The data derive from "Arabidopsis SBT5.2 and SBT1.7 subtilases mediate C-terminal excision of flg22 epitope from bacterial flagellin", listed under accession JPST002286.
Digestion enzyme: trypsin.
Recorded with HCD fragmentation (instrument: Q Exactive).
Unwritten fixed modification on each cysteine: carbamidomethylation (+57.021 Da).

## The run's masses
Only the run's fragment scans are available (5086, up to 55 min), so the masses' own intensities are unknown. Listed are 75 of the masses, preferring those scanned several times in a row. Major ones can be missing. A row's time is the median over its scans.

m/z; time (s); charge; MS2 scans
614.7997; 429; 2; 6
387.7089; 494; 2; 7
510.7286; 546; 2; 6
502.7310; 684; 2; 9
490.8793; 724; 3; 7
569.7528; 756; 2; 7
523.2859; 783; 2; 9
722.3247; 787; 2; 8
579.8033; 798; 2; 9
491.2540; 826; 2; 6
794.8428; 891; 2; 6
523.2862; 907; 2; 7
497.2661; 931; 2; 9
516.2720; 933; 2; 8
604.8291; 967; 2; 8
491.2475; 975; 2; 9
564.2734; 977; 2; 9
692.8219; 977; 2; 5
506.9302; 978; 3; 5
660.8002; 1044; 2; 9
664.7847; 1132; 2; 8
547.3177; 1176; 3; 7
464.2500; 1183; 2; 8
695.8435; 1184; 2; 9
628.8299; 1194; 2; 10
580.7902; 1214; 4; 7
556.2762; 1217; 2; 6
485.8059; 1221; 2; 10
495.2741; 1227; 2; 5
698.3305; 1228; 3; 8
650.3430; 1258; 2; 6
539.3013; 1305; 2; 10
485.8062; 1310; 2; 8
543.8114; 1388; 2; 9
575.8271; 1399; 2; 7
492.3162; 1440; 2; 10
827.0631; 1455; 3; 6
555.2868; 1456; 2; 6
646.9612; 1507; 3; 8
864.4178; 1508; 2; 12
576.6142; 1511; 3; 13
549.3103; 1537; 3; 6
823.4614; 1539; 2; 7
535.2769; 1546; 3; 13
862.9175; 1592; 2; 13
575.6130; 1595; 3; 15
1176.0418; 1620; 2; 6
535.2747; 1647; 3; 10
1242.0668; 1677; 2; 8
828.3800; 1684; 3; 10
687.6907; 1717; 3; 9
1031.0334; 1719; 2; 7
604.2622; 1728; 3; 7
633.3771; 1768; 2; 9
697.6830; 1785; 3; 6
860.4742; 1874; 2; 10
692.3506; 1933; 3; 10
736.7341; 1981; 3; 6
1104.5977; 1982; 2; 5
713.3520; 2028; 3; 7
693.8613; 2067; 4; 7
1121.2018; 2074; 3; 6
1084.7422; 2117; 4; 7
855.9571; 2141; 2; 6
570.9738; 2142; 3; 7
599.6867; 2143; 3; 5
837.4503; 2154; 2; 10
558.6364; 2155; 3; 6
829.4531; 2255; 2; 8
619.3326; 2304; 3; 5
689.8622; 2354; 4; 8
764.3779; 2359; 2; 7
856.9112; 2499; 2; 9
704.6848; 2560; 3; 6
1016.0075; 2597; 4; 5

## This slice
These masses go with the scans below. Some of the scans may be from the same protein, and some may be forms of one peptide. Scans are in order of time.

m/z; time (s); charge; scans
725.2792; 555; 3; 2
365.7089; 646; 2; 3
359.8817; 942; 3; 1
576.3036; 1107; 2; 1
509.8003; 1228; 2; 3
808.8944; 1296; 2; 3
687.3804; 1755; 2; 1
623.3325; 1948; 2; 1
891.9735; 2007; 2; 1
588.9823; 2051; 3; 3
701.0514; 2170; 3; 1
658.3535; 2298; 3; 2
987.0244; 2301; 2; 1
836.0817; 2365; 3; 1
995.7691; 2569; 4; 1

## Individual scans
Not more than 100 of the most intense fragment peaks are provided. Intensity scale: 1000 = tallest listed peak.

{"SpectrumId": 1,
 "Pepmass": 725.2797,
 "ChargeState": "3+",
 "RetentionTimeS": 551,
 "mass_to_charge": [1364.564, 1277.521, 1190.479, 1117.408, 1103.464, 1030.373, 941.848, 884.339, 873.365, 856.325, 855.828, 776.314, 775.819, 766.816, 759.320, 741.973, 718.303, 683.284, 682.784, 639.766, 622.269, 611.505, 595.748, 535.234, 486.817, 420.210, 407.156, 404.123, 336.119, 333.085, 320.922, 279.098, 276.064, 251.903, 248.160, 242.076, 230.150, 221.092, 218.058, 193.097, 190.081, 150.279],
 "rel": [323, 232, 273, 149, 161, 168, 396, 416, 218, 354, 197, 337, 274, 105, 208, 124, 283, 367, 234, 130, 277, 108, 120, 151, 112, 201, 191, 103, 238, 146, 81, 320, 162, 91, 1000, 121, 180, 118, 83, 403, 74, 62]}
Top candidate: AGYDGCDASSSTENHSDGDTK
Estimated confidence: 99%
Not ruled out: none
Identified fragments: 248.160 [y2+] | 884.339 [y17++] | 193.097 [internal GY-CO] | 941.848 [y18++] | 683.284 [y13++ 13C] | 856.325 [y16++ 13C] | 776.314 [y15++ 13C] | 1364.564 [y13+] | 279.098 [internal YD] | 718.303 [y14++] | 622.269 [y6+] | 775.819 [y15++] | 1190.479 [y11+] | 336.119 [internal GYD] | 682.784 [y13++] | 1277.521 [y12+] | 873.365 [y8+] | 759.320 [y7+] | 420.210 [y4+] | 855.828 [y16++] | 407.156 [b4+] | 230.150 [y2-H2O+] | 276.064 [internal CD] | 1103.464 [y10+] | 535.234 [y5+] | 333.085 [internal DGC] | 595.748 [y11++] | 221.092 [internal GY] | 766.816 [y15-H2O++] | 404.123 [internal GCDA] | 218.058 [internal GC]

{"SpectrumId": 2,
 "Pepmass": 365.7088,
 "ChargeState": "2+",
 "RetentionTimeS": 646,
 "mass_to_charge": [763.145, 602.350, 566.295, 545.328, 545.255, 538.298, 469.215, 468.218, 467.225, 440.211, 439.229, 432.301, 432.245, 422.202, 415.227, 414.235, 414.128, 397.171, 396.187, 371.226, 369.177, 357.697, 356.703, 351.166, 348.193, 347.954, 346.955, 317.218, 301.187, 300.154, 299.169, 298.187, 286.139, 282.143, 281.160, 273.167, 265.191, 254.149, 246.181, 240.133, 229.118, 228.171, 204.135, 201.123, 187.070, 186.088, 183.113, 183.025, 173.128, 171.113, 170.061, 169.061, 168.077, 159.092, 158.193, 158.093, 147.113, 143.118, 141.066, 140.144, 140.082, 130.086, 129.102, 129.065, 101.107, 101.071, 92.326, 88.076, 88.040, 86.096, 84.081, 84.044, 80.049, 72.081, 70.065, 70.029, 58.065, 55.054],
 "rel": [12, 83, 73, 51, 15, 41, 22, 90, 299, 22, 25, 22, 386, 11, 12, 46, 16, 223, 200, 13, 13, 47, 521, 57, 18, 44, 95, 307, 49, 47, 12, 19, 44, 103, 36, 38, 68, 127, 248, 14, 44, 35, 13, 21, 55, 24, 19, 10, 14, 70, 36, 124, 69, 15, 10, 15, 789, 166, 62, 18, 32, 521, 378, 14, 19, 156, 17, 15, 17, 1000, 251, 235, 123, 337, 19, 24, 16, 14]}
Top candidate: QGLDAVK
Estimated confidence: 99%
Not ruled out: none
Identified fragments: 86.096 [imm(L/I)] | 147.113 [y1+] | 130.086 [y1-NH3+] | 356.703 [p-H2O++] | 432.245 [y4+] | 129.102 [y1-H2O+] | 72.081 [imm(V)] | 317.218 [y3+] | 467.225 [b5-H2O+] | 84.081 [imm(K-NH3)] | 246.181 [y2+] | 84.044 [imm(Q-NH3)] | 397.171 [b4-NH3+] | 396.187 [b4-H2O+] | 143.118 [internal GL-CO] | 101.071 [a1+] | 169.061 [b2-NH3+] | 282.143 [b3-NH3+] | 602.350 [y6+] | 566.295 [b6-H2O+] | 171.113 [internal GL] | 168.077 [b2-H2O+] | 187.070 [internal DA] | 545.328 [y5+] | 300.154 [internal LDA] | 414.235 [y4-H2O+] | 229.118 [internal LD] | 286.139 [internal GLD] | 273.167 [y5++] | 281.160 [b3-H2O+] | 228.171 [y2-H2O+] | 186.088 [b2+] | 201.123 [internal LD-CO] | 101.107 [imm(K)] | 88.040 [imm(D)] | 158.093 [a2+] | 299.169 [b3+]

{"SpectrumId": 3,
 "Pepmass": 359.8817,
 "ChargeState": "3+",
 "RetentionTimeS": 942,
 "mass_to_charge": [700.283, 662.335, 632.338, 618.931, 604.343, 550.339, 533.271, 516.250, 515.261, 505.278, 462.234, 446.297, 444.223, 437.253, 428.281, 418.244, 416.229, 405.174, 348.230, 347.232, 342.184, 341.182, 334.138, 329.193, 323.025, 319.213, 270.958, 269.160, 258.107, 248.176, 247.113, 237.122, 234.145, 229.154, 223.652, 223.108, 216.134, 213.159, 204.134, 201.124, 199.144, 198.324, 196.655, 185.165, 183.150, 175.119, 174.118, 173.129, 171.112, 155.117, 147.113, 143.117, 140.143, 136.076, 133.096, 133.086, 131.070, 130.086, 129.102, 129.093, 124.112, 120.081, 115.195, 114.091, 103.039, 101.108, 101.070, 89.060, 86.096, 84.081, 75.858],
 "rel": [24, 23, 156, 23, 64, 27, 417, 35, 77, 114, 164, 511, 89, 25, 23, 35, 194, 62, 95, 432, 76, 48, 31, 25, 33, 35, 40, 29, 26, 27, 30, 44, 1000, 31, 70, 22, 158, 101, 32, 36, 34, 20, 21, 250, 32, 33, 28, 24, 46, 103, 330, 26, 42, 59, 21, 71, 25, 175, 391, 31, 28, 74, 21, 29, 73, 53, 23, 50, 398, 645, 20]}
Top candidate: KFADAVVISK
Estimated confidence: 99%
Not ruled out: none
Identified fragments: 234.145 [y2+] | 84.081 [imm(K-NH3)] | 446.297 [y4+] | 347.232 [y3+] | 533.271 [b5+] | 86.096 [imm(L/I)] | 129.102 [y1-H2O+] | 147.113 [y1+] | 185.165 [internal VI-CO] | 130.086 [y1-NH3+] | 462.234 [b4+] | 216.134 [y2-H2O+] | 632.338 [b6+] | 505.278 [a5+] | 213.159 [internal VI] | 444.223 [b4-H2O+] | 515.261 [b5-H2O+] | 120.081 [imm(F)] | 223.652 [y4++] | 604.343 [a6+] | 405.174 [internal FADA] | 101.108 [a1+] | 171.112 [internal AV] | 201.124 [internal IS] | 516.250 [b5-NH3+] | 319.213 [a3+] | 199.144 [internal VV] | 334.138 [internal FAD] | 174.118 [y3++] | 248.176 [a2+] | 143.117 [internal AV-CO] | 258.107 [internal ADA] | 329.193 [b3-H2O+] | 173.129 [internal IS-CO] | 223.108 [b4-NH3++]

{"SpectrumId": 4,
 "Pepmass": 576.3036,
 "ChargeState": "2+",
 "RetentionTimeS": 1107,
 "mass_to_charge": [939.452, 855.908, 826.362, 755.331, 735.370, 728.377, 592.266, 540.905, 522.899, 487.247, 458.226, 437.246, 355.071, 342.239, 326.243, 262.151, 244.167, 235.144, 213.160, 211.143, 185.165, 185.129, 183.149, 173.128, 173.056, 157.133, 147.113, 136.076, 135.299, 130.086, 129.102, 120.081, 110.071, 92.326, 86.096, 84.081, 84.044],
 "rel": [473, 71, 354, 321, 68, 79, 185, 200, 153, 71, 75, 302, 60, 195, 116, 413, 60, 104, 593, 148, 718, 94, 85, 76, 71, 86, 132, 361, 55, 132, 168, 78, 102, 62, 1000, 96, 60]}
Top candidate: LVLAYNTDSR
Estimated confidence: 99%
Not ruled out: none
Identified fragments: 86.096 [imm(L/I)] | 185.165 [a2+] | 213.160 [b2+] | 939.452 [y8+] | 262.151 [y2+] | 136.076 [imm(Y)] | 826.362 [y7+] | 755.331 [y6+] | 592.266 [y5+] | 326.243 [b3+] | 185.129 [internal LA] | 157.133 [internal LA-CO]

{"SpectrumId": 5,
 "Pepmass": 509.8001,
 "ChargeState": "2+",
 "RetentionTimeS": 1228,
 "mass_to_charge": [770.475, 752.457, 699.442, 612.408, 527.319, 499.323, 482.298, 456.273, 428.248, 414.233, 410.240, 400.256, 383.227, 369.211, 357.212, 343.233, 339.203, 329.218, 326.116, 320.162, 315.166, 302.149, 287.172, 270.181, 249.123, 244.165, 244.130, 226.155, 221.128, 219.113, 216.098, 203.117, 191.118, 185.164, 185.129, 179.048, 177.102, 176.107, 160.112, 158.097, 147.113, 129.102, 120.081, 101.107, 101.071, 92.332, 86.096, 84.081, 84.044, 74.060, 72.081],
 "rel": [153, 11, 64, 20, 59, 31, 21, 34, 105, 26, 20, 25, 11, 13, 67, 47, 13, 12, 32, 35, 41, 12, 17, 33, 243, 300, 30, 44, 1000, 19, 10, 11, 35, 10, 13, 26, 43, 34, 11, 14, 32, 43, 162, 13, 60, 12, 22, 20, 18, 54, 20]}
Top candidate: TFASGVLVPK
Estimated confidence: 99%
Not ruled out: none
Identified fragments: 221.128 [a2+] | 244.165 [y2+] | 249.123 [b2+] | 120.081 [imm(F)] | 770.475 [y8+] | 357.212 [internal SGVL] | 699.442 [y7+] | 74.060 [a1+] | 343.233 [y3+] | 226.155 [y2-H2O+] | 129.102 [y1-H2O+] | 315.166 [internal ASGV] | 191.118 [internal FA-CO] | 320.162 [b3+] | 270.181 [internal GVL] | 147.113 [y1+] | 244.130 [internal SGV] | 86.096 [imm(L/I)] | 84.081 [imm(K-NH3)] | 612.408 [y6+] | 72.081 [imm(V)] | 219.113 [internal FA] | 101.107 [imm(K)] | 302.149 [b3-H2O+] | 216.098 [internal ASG]

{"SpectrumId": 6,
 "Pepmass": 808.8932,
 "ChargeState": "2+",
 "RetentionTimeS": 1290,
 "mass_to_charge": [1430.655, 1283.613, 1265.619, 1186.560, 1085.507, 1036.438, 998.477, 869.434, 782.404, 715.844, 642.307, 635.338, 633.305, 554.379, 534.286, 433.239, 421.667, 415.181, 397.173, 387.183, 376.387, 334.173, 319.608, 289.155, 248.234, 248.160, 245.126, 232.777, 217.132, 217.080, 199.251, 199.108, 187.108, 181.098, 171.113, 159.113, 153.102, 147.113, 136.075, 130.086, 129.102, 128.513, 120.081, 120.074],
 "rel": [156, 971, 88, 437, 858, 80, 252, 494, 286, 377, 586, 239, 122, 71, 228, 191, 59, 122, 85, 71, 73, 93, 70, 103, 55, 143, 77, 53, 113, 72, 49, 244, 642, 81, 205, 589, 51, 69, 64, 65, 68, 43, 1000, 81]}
Top candidate: SVFPTSESFTTGQTK
Estimated confidence: 99%
Not ruled out: none
Identified fragments: 120.081 [imm(F)] | 1283.613 [y12+] | 1085.507 [y10+] | 187.108 [b2+] | 159.113 [a2+] | 642.307 [y12++] | 869.434 [y8+] | 1186.560 [y11+] | 715.844 [y13++] | 782.404 [y7+] | 998.477 [y9+] | 199.108 [internal PT] | 635.338 [y6+] | 534.286 [y5+] | 171.113 [internal PT-CO] | 433.239 [y4+] | 248.160 [y2+] | 633.305 [y12-H2O++] | 415.181 [internal PTSE] | 217.132 [internal FP-CO] | 334.173 [b3+] | 181.098 [internal PT-H2O] | 245.126 [internal FP] | 217.080 [internal SE] | 147.113 [y1+] | 129.102 [y1-H2O+] | 130.086 [y1-NH3+]

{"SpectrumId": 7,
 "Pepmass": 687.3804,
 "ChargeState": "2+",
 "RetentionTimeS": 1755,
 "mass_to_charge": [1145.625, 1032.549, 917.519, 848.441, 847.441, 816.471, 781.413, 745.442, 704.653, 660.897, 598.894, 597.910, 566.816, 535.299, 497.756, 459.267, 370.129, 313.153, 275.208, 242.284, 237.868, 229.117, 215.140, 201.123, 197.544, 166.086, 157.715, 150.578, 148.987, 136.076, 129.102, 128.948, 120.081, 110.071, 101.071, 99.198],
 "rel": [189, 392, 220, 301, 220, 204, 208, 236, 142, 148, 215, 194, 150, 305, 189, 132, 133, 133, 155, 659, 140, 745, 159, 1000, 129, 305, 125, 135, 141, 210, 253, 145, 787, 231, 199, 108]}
Top candidate: DILDTAIEDIKK
Estimated confidence: 99%
Not ruled out: none
Identified fragments: 201.123 [a2+] | 229.117 [b2+] | 1032.549 [y9+] | 129.102 [y1-H2O+] | 745.442 [y6+] | 917.519 [y8+] | 816.471 [y7+] | 1145.625 [y10+] | 275.208 [y2+] | 459.267 [y8++]

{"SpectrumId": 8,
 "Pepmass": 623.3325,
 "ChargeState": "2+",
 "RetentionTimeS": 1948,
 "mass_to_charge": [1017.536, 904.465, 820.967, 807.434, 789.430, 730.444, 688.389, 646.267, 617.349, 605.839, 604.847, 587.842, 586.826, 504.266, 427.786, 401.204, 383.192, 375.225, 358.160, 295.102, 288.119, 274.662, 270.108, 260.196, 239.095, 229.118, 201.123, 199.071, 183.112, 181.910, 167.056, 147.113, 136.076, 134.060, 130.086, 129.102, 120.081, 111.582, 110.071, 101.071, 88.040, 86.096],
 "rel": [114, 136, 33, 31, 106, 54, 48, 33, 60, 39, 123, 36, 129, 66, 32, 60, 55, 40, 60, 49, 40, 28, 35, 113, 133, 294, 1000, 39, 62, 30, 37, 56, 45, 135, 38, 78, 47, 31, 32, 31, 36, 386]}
Against scan 7, this peptide measures about 128.10 Da lighter. The peaks in common include that scan's b2+. Moved by the same mass: scan 7's y2+ to 147.113 (y1+ here), y6+ to 617.349 (y5+ here), y7+ to 688.389 (y6+ here), y8+ to 789.430 (y7+ here), y9+ to 904.465 (y8+ here).
Top candidate: DILDTAIEDIK
Estimated confidence: 99%
Not ruled out: none
Identified fragments: 201.123 [a2+] | 86.096 [imm(L/I)] | 229.118 [b2+] | 904.465 [y8+] | 1017.536 [y9+] | 260.196 [y2+] | 789.430 [y7+] | 129.102 [y1-H2O+] | 504.266 [y4+] | 617.349 [y5+] | 401.204 [internal LDTA] | 358.160 [internal IED] | 147.113 [y1+] | 688.389 [y6+] | 288.119 [internal DTA] | 375.225 [y3+] | 130.086 [y1-NH3+] | 88.040 [a1+] | 270.108 [internal DTA-H2O]

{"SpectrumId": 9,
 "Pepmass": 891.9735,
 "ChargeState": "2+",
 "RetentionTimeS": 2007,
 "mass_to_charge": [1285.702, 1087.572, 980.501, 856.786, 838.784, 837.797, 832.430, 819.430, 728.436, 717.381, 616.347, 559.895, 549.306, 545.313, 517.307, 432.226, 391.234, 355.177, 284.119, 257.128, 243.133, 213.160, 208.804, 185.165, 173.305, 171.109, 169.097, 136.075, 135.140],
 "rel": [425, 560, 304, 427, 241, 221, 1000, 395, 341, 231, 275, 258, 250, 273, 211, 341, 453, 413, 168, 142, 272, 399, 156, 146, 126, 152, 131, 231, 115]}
Top candidate: VLLETFTFPADSAPFK
Estimated confidence: 90%
Not ruled out: none
Identified fragments: 832.430 [y8+] | 391.234 [y3+] | 213.160 [b2+] | 549.306 [y5+] | 185.165 [a2+]

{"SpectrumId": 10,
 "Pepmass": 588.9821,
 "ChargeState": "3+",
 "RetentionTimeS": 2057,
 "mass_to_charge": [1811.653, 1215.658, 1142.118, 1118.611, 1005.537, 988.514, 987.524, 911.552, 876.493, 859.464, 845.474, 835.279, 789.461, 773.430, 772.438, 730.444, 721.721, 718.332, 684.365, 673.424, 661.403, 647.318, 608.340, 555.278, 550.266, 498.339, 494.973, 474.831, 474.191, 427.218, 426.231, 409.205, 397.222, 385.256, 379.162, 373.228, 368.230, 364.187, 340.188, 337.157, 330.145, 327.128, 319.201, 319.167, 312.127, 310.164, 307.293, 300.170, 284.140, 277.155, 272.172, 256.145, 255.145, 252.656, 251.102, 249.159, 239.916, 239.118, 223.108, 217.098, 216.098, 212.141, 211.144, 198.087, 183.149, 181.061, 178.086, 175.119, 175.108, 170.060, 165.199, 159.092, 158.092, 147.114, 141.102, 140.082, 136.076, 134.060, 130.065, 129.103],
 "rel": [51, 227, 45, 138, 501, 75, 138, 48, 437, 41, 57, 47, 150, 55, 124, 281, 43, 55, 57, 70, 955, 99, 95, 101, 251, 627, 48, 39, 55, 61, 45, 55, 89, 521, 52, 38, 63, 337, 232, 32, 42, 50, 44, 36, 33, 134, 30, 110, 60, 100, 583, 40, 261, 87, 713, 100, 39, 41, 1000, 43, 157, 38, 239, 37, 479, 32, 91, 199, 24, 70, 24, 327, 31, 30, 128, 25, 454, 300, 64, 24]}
Top candidate: SYIWPIESQYLLPR
Estimated confidence: 99%
Not ruled out: none
Identified fragments: 223.108 [a2+] | 661.403 [y5+] | 251.102 [b2+] | 498.339 [y4+] | 272.172 [y2+] | 385.256 [y3+] | 1005.537 [y8+] | 183.149 [internal PI-CO] | 136.076 [imm(Y)] | 876.493 [y7+] | 364.187 [b3+] | 159.092 [imm(W)] | 255.145 [y2-NH3+] | 550.266 [b4+] | 211.144 [internal PI] | 340.188 [internal PIE] | 175.119 [y1+] | 216.098 [internal SQ] | 789.461 [y6+] | 987.524 [y8-H2O+] | 1118.611 [y9+] | 772.438 [y6-NH3+] | 300.170 [internal IW] | 555.278 [internal PIESQ] | 249.159 [internal YI-CO] | 277.155 [internal YI] | 647.318 [b5+] | 608.340 [y10++] | 397.222 [internal IWP] | 988.514 [y8-NH3+] | 368.230 [y3-NH3+] | 427.218 [internal PIES] | 284.140 [internal WP] | 379.162 [internal SQY] | 859.464 [y7-NH3+] | 256.145 [internal WP-CO] | 198.087 [internal SQ-H2O] | 158.092 [y1-NH3+]

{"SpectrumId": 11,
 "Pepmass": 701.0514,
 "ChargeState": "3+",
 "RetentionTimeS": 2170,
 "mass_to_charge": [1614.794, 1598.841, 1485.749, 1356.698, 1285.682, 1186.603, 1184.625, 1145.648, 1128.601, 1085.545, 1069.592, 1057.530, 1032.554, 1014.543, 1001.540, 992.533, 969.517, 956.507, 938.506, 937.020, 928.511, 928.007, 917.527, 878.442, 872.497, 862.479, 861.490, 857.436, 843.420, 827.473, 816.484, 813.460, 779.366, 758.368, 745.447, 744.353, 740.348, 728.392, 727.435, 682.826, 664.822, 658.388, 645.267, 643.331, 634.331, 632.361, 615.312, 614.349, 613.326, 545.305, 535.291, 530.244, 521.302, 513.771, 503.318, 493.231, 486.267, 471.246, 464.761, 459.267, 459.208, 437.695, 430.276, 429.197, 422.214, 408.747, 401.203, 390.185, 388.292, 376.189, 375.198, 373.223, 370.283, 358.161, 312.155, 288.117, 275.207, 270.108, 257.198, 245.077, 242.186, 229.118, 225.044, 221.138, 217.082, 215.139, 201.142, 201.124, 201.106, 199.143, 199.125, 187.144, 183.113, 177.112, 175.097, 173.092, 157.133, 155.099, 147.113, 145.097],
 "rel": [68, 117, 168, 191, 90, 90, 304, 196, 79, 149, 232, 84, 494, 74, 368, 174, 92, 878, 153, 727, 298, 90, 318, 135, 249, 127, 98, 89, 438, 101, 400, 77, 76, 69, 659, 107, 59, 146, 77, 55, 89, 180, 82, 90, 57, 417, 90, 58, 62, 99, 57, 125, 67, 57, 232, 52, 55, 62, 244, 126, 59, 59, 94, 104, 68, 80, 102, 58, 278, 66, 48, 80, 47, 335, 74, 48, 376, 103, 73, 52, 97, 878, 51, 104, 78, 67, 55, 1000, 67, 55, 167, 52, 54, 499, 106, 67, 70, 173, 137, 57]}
Against scan 7, this peptide measures about 727.39 Da heavier. Recurring here: that scan's y2+, y6+, y7+, y8+, y8++, y9+ and y10+. Moved by the same mass: scan 7's b2+ to 956.507 (b8+ here).
Top candidate: VEETIRDILDTAIEDIKK
Estimated confidence: 99%
Not ruled out: none
Identified fragments: 201.124 [a2+] | 956.507 [b8+] | 229.118 [b2+] | 937.020 [y16++] | 745.447 [y6+] | 1032.554 [y9+] | 843.420 [b7+] | 632.361 [y5+] | 816.484 [y7+] | 275.207 [y2+] | 1001.540 [y17++] | 358.161 [b3+] | 917.527 [y8+] | 1184.625 [b10+] | 928.511 [y16-NH3++] | 388.292 [y3+] | 872.497 [y15++] | 1069.592 [b9+] | 503.318 [y4+] | 1145.648 [y10+] | 1356.698 [b12+] | 992.533 [y17-H2O++] | 938.506 [b8-H2O+] | 728.392 [b6+] | 147.113 [y1+] | 459.267 [y8++] | 1598.841 [b14+] | 429.197 [internal AIED] | 270.108 [internal DTA-H2O] | 401.203 [internal LDTA] | 242.186 [internal IK] | 969.517 [b17-NH3++] | 643.331 [b11++] | 1285.682 [b11+] | 928.007 [y16-H2O++] | 857.436 [b15++] | 408.747 [y7++] | 373.223 [y6++] | 1128.601 [y10-NH3+] | 217.082 [internal DT] | 813.460 [y14-NH3++] | 727.435 [y6-H2O+] | 1014.543 [y9-H2O+] | 257.198 [y2-H2O+] | 422.214 [b7++] | 215.139 [internal TI] | 173.092 [internal TA] | 471.246 [internal IEDI] | 459.208 [b4+] | 614.349 [y5-H2O+] | 145.097 [internal TA-CO] | 634.331 [b11-H2O++] | 535.291 [b9++] | 486.267 [internal TIRD] | 245.077 [internal ED] | 187.144 [internal TI-CO] | 288.117 [internal DTA] | 370.283 [y3-H2O+]

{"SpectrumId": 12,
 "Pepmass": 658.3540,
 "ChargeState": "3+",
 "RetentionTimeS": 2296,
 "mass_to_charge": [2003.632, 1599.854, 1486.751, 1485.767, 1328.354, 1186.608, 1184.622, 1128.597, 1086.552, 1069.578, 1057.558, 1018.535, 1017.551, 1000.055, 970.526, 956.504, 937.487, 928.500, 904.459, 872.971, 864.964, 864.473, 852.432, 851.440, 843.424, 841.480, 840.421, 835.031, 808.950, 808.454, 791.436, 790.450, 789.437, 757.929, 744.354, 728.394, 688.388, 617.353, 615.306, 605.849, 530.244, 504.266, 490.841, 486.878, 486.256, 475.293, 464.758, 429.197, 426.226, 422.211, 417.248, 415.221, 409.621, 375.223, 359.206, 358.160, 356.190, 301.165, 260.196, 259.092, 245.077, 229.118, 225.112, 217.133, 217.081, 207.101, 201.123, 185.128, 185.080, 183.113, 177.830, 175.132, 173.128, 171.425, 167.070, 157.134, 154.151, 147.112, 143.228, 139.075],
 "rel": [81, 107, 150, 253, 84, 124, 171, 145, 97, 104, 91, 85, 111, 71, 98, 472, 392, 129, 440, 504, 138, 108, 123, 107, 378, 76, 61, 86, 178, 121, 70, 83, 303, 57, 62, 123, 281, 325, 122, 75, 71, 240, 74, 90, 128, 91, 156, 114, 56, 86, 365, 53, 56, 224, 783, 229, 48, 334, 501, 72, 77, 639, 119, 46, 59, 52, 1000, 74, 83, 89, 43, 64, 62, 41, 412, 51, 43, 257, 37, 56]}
Relative to scan 11, the neutral mass is about 128.09 Da lighter. Shared peaks include scan 11's b3+, b6+, b7+, b7++, b8+, b9+, b10+ and y1+. Shifted by that mass: that scan's y3+ to 260.196 (y2+ here), y4+ to 375.223 (y3+ here), y5+ to 504.266 (y4+ here), y6+ to 617.353 (y5+ here), y7+ to 688.388 (y6+ here).
Top candidate: VEETIRDILDTAIEDIK
Estimated confidence: 99%
Not ruled out: none
Identified fragments: 201.123 [a2+] | 229.118 [b2+] | 872.971 [y15++] | 260.196 [y2+] | 956.504 [b8+] | 904.459 [y8+] | 937.487 [y16++] | 843.424 [b7+] | 617.353 [y5+] | 789.437 [y7+] | 688.388 [y6+] | 147.112 [y1+] | 504.266 [y4+] | 358.160 [b3+] | 375.223 [y3+] | 808.950 [y14++ 13C] | 1184.622 [b10+] | 928.500 [y16-H2O++] | 486.256 [y4-H2O+] | 728.394 [b6+] | 808.454 [y14++] | 429.197 [internal AIED] | 1017.551 [y9+] | 1069.578 [b9+] | 422.211 [b7++] | 245.077 [internal ED] | 185.128 [internal AI] | 259.092 [internal EE] | 217.081 [internal DT] | 757.929 [y13++] | 415.221 [internal TAIE] | 157.134 [internal AI-CO] | 356.190 [b6-NH3++]

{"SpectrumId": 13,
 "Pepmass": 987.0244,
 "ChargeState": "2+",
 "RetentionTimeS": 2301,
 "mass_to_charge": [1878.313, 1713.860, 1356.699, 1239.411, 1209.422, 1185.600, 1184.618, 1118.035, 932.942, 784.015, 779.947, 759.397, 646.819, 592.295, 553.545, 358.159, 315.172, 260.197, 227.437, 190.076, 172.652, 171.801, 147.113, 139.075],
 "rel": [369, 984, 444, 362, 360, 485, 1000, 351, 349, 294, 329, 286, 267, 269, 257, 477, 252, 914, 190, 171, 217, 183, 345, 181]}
Same neutral mass as scan 12, in a different charge state and at about the same time. Recurring here: that scan's b3+, b10+, y1+ and y2+.
Top candidate: VEETIRDILDTAIEDIK
Estimated confidence: 90%
Not ruled out: none
Identified fragments: 1184.618 [b10+] | 1713.860 [b15+] | 260.197 [y2+] | 358.159 [b3+] | 1356.699 [b12+] | 147.113 [y1+]

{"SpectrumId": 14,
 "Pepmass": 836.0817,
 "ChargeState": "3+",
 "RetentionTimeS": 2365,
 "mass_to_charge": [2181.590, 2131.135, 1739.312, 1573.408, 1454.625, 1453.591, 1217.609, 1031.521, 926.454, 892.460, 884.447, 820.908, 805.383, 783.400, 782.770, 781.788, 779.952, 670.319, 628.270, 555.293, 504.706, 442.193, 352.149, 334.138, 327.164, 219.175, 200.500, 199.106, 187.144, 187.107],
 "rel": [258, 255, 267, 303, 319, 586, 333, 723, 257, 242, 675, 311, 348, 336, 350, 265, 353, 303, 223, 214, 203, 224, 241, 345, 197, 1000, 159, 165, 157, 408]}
Top candidate: TSYLLNGVPTQDWFTIDFNFK
Estimated confidence: 90%
Not ruled out: none
Identified fragments: 1031.521 [y8+] | 884.447 [y7+] | 334.138 [b3-H2O+] | 783.400 [y6+] | 1217.609 [y9+] | 670.319 [y5+] | 352.149 [b3+] | 442.193 [internal PTQD] | 628.270 [internal PTQDW] | 555.293 [y4+] | 327.164 [internal PTQ]

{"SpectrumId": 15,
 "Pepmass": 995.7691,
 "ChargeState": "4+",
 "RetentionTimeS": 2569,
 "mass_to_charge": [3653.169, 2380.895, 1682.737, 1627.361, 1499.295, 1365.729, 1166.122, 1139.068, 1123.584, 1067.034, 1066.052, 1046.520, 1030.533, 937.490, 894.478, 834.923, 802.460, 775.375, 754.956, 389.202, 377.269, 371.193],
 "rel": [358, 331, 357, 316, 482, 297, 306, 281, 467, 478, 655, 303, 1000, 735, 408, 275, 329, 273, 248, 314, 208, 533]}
Top candidate: STTVPEIGSLPGIYSFSLAWSEIQTLRPAIENPYSR
Estimated confidence: 60%
Not ruled out: none
Identified fragments: 1030.533 [y17++] | 937.490 [y16++] | 1066.052 [y18++] | 371.193 [b4-H2O+] | 389.202 [b4+] | 1166.122 [y20++] | 1046.520 [y9+]

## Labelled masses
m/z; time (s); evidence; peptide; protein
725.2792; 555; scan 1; AGYDGCDASSSTENHSDGDTK; At2g44790
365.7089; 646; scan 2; QGLDAVK; GDPDL4
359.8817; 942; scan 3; KFADAVVISK; GDPDL4
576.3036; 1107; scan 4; LVLAYNTDSR; Sialidase domain-containing protein (Q9FHH3)
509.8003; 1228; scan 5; TFASGVLVPK; GDPDL4
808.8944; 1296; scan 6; SVFPTSESFTTGQTK; GDPDL4
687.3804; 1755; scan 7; DILDTAIEDIKK; GDPDL4
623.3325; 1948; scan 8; DILDTAIEDIK; GDPDL4
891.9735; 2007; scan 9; VLLETFTFPADSAPFK; Sialidase domain-containing protein (Q9FHH3)
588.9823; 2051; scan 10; SYIWPIESQYLLPR; GDPDL4
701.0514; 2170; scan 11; VEETIRDILDTAIEDIKK; GDPDL4
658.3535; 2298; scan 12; VEETIRDILDTAIEDIK; GDPDL4
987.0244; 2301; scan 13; VEETIRDILDTAIEDIK; GDPDL4
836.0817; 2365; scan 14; TSYLLNGVPTQDWFTIDFNFK; GDPDL4
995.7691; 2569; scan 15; STTVPEIGSLPGIYSFSLAWSEIQTLRPAIENPYSR (uncertain); GDPDL4, if the peptide is right

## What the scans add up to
- Scans 2, 3, 5, 6, 7, 8, 10, 11, 12, 13 and 14: 10 peptides of Glycerophosphodiester phosphodiesterase GDPDL4 (GDPDL4, Q9FJ62, Arabidopsis thaliana). These scans cover residues 118-138, 263-286, 515-521, 566-592 and 594-608 of its 766 residues. Scan 15 may belong here too.
- Scans 4 and 9: 2 peptides of Sialidase domain-containing protein (Q9FHH3, Arabidopsis thaliana). These scans cover residues 13-28 and 273-282 of its 371 residues.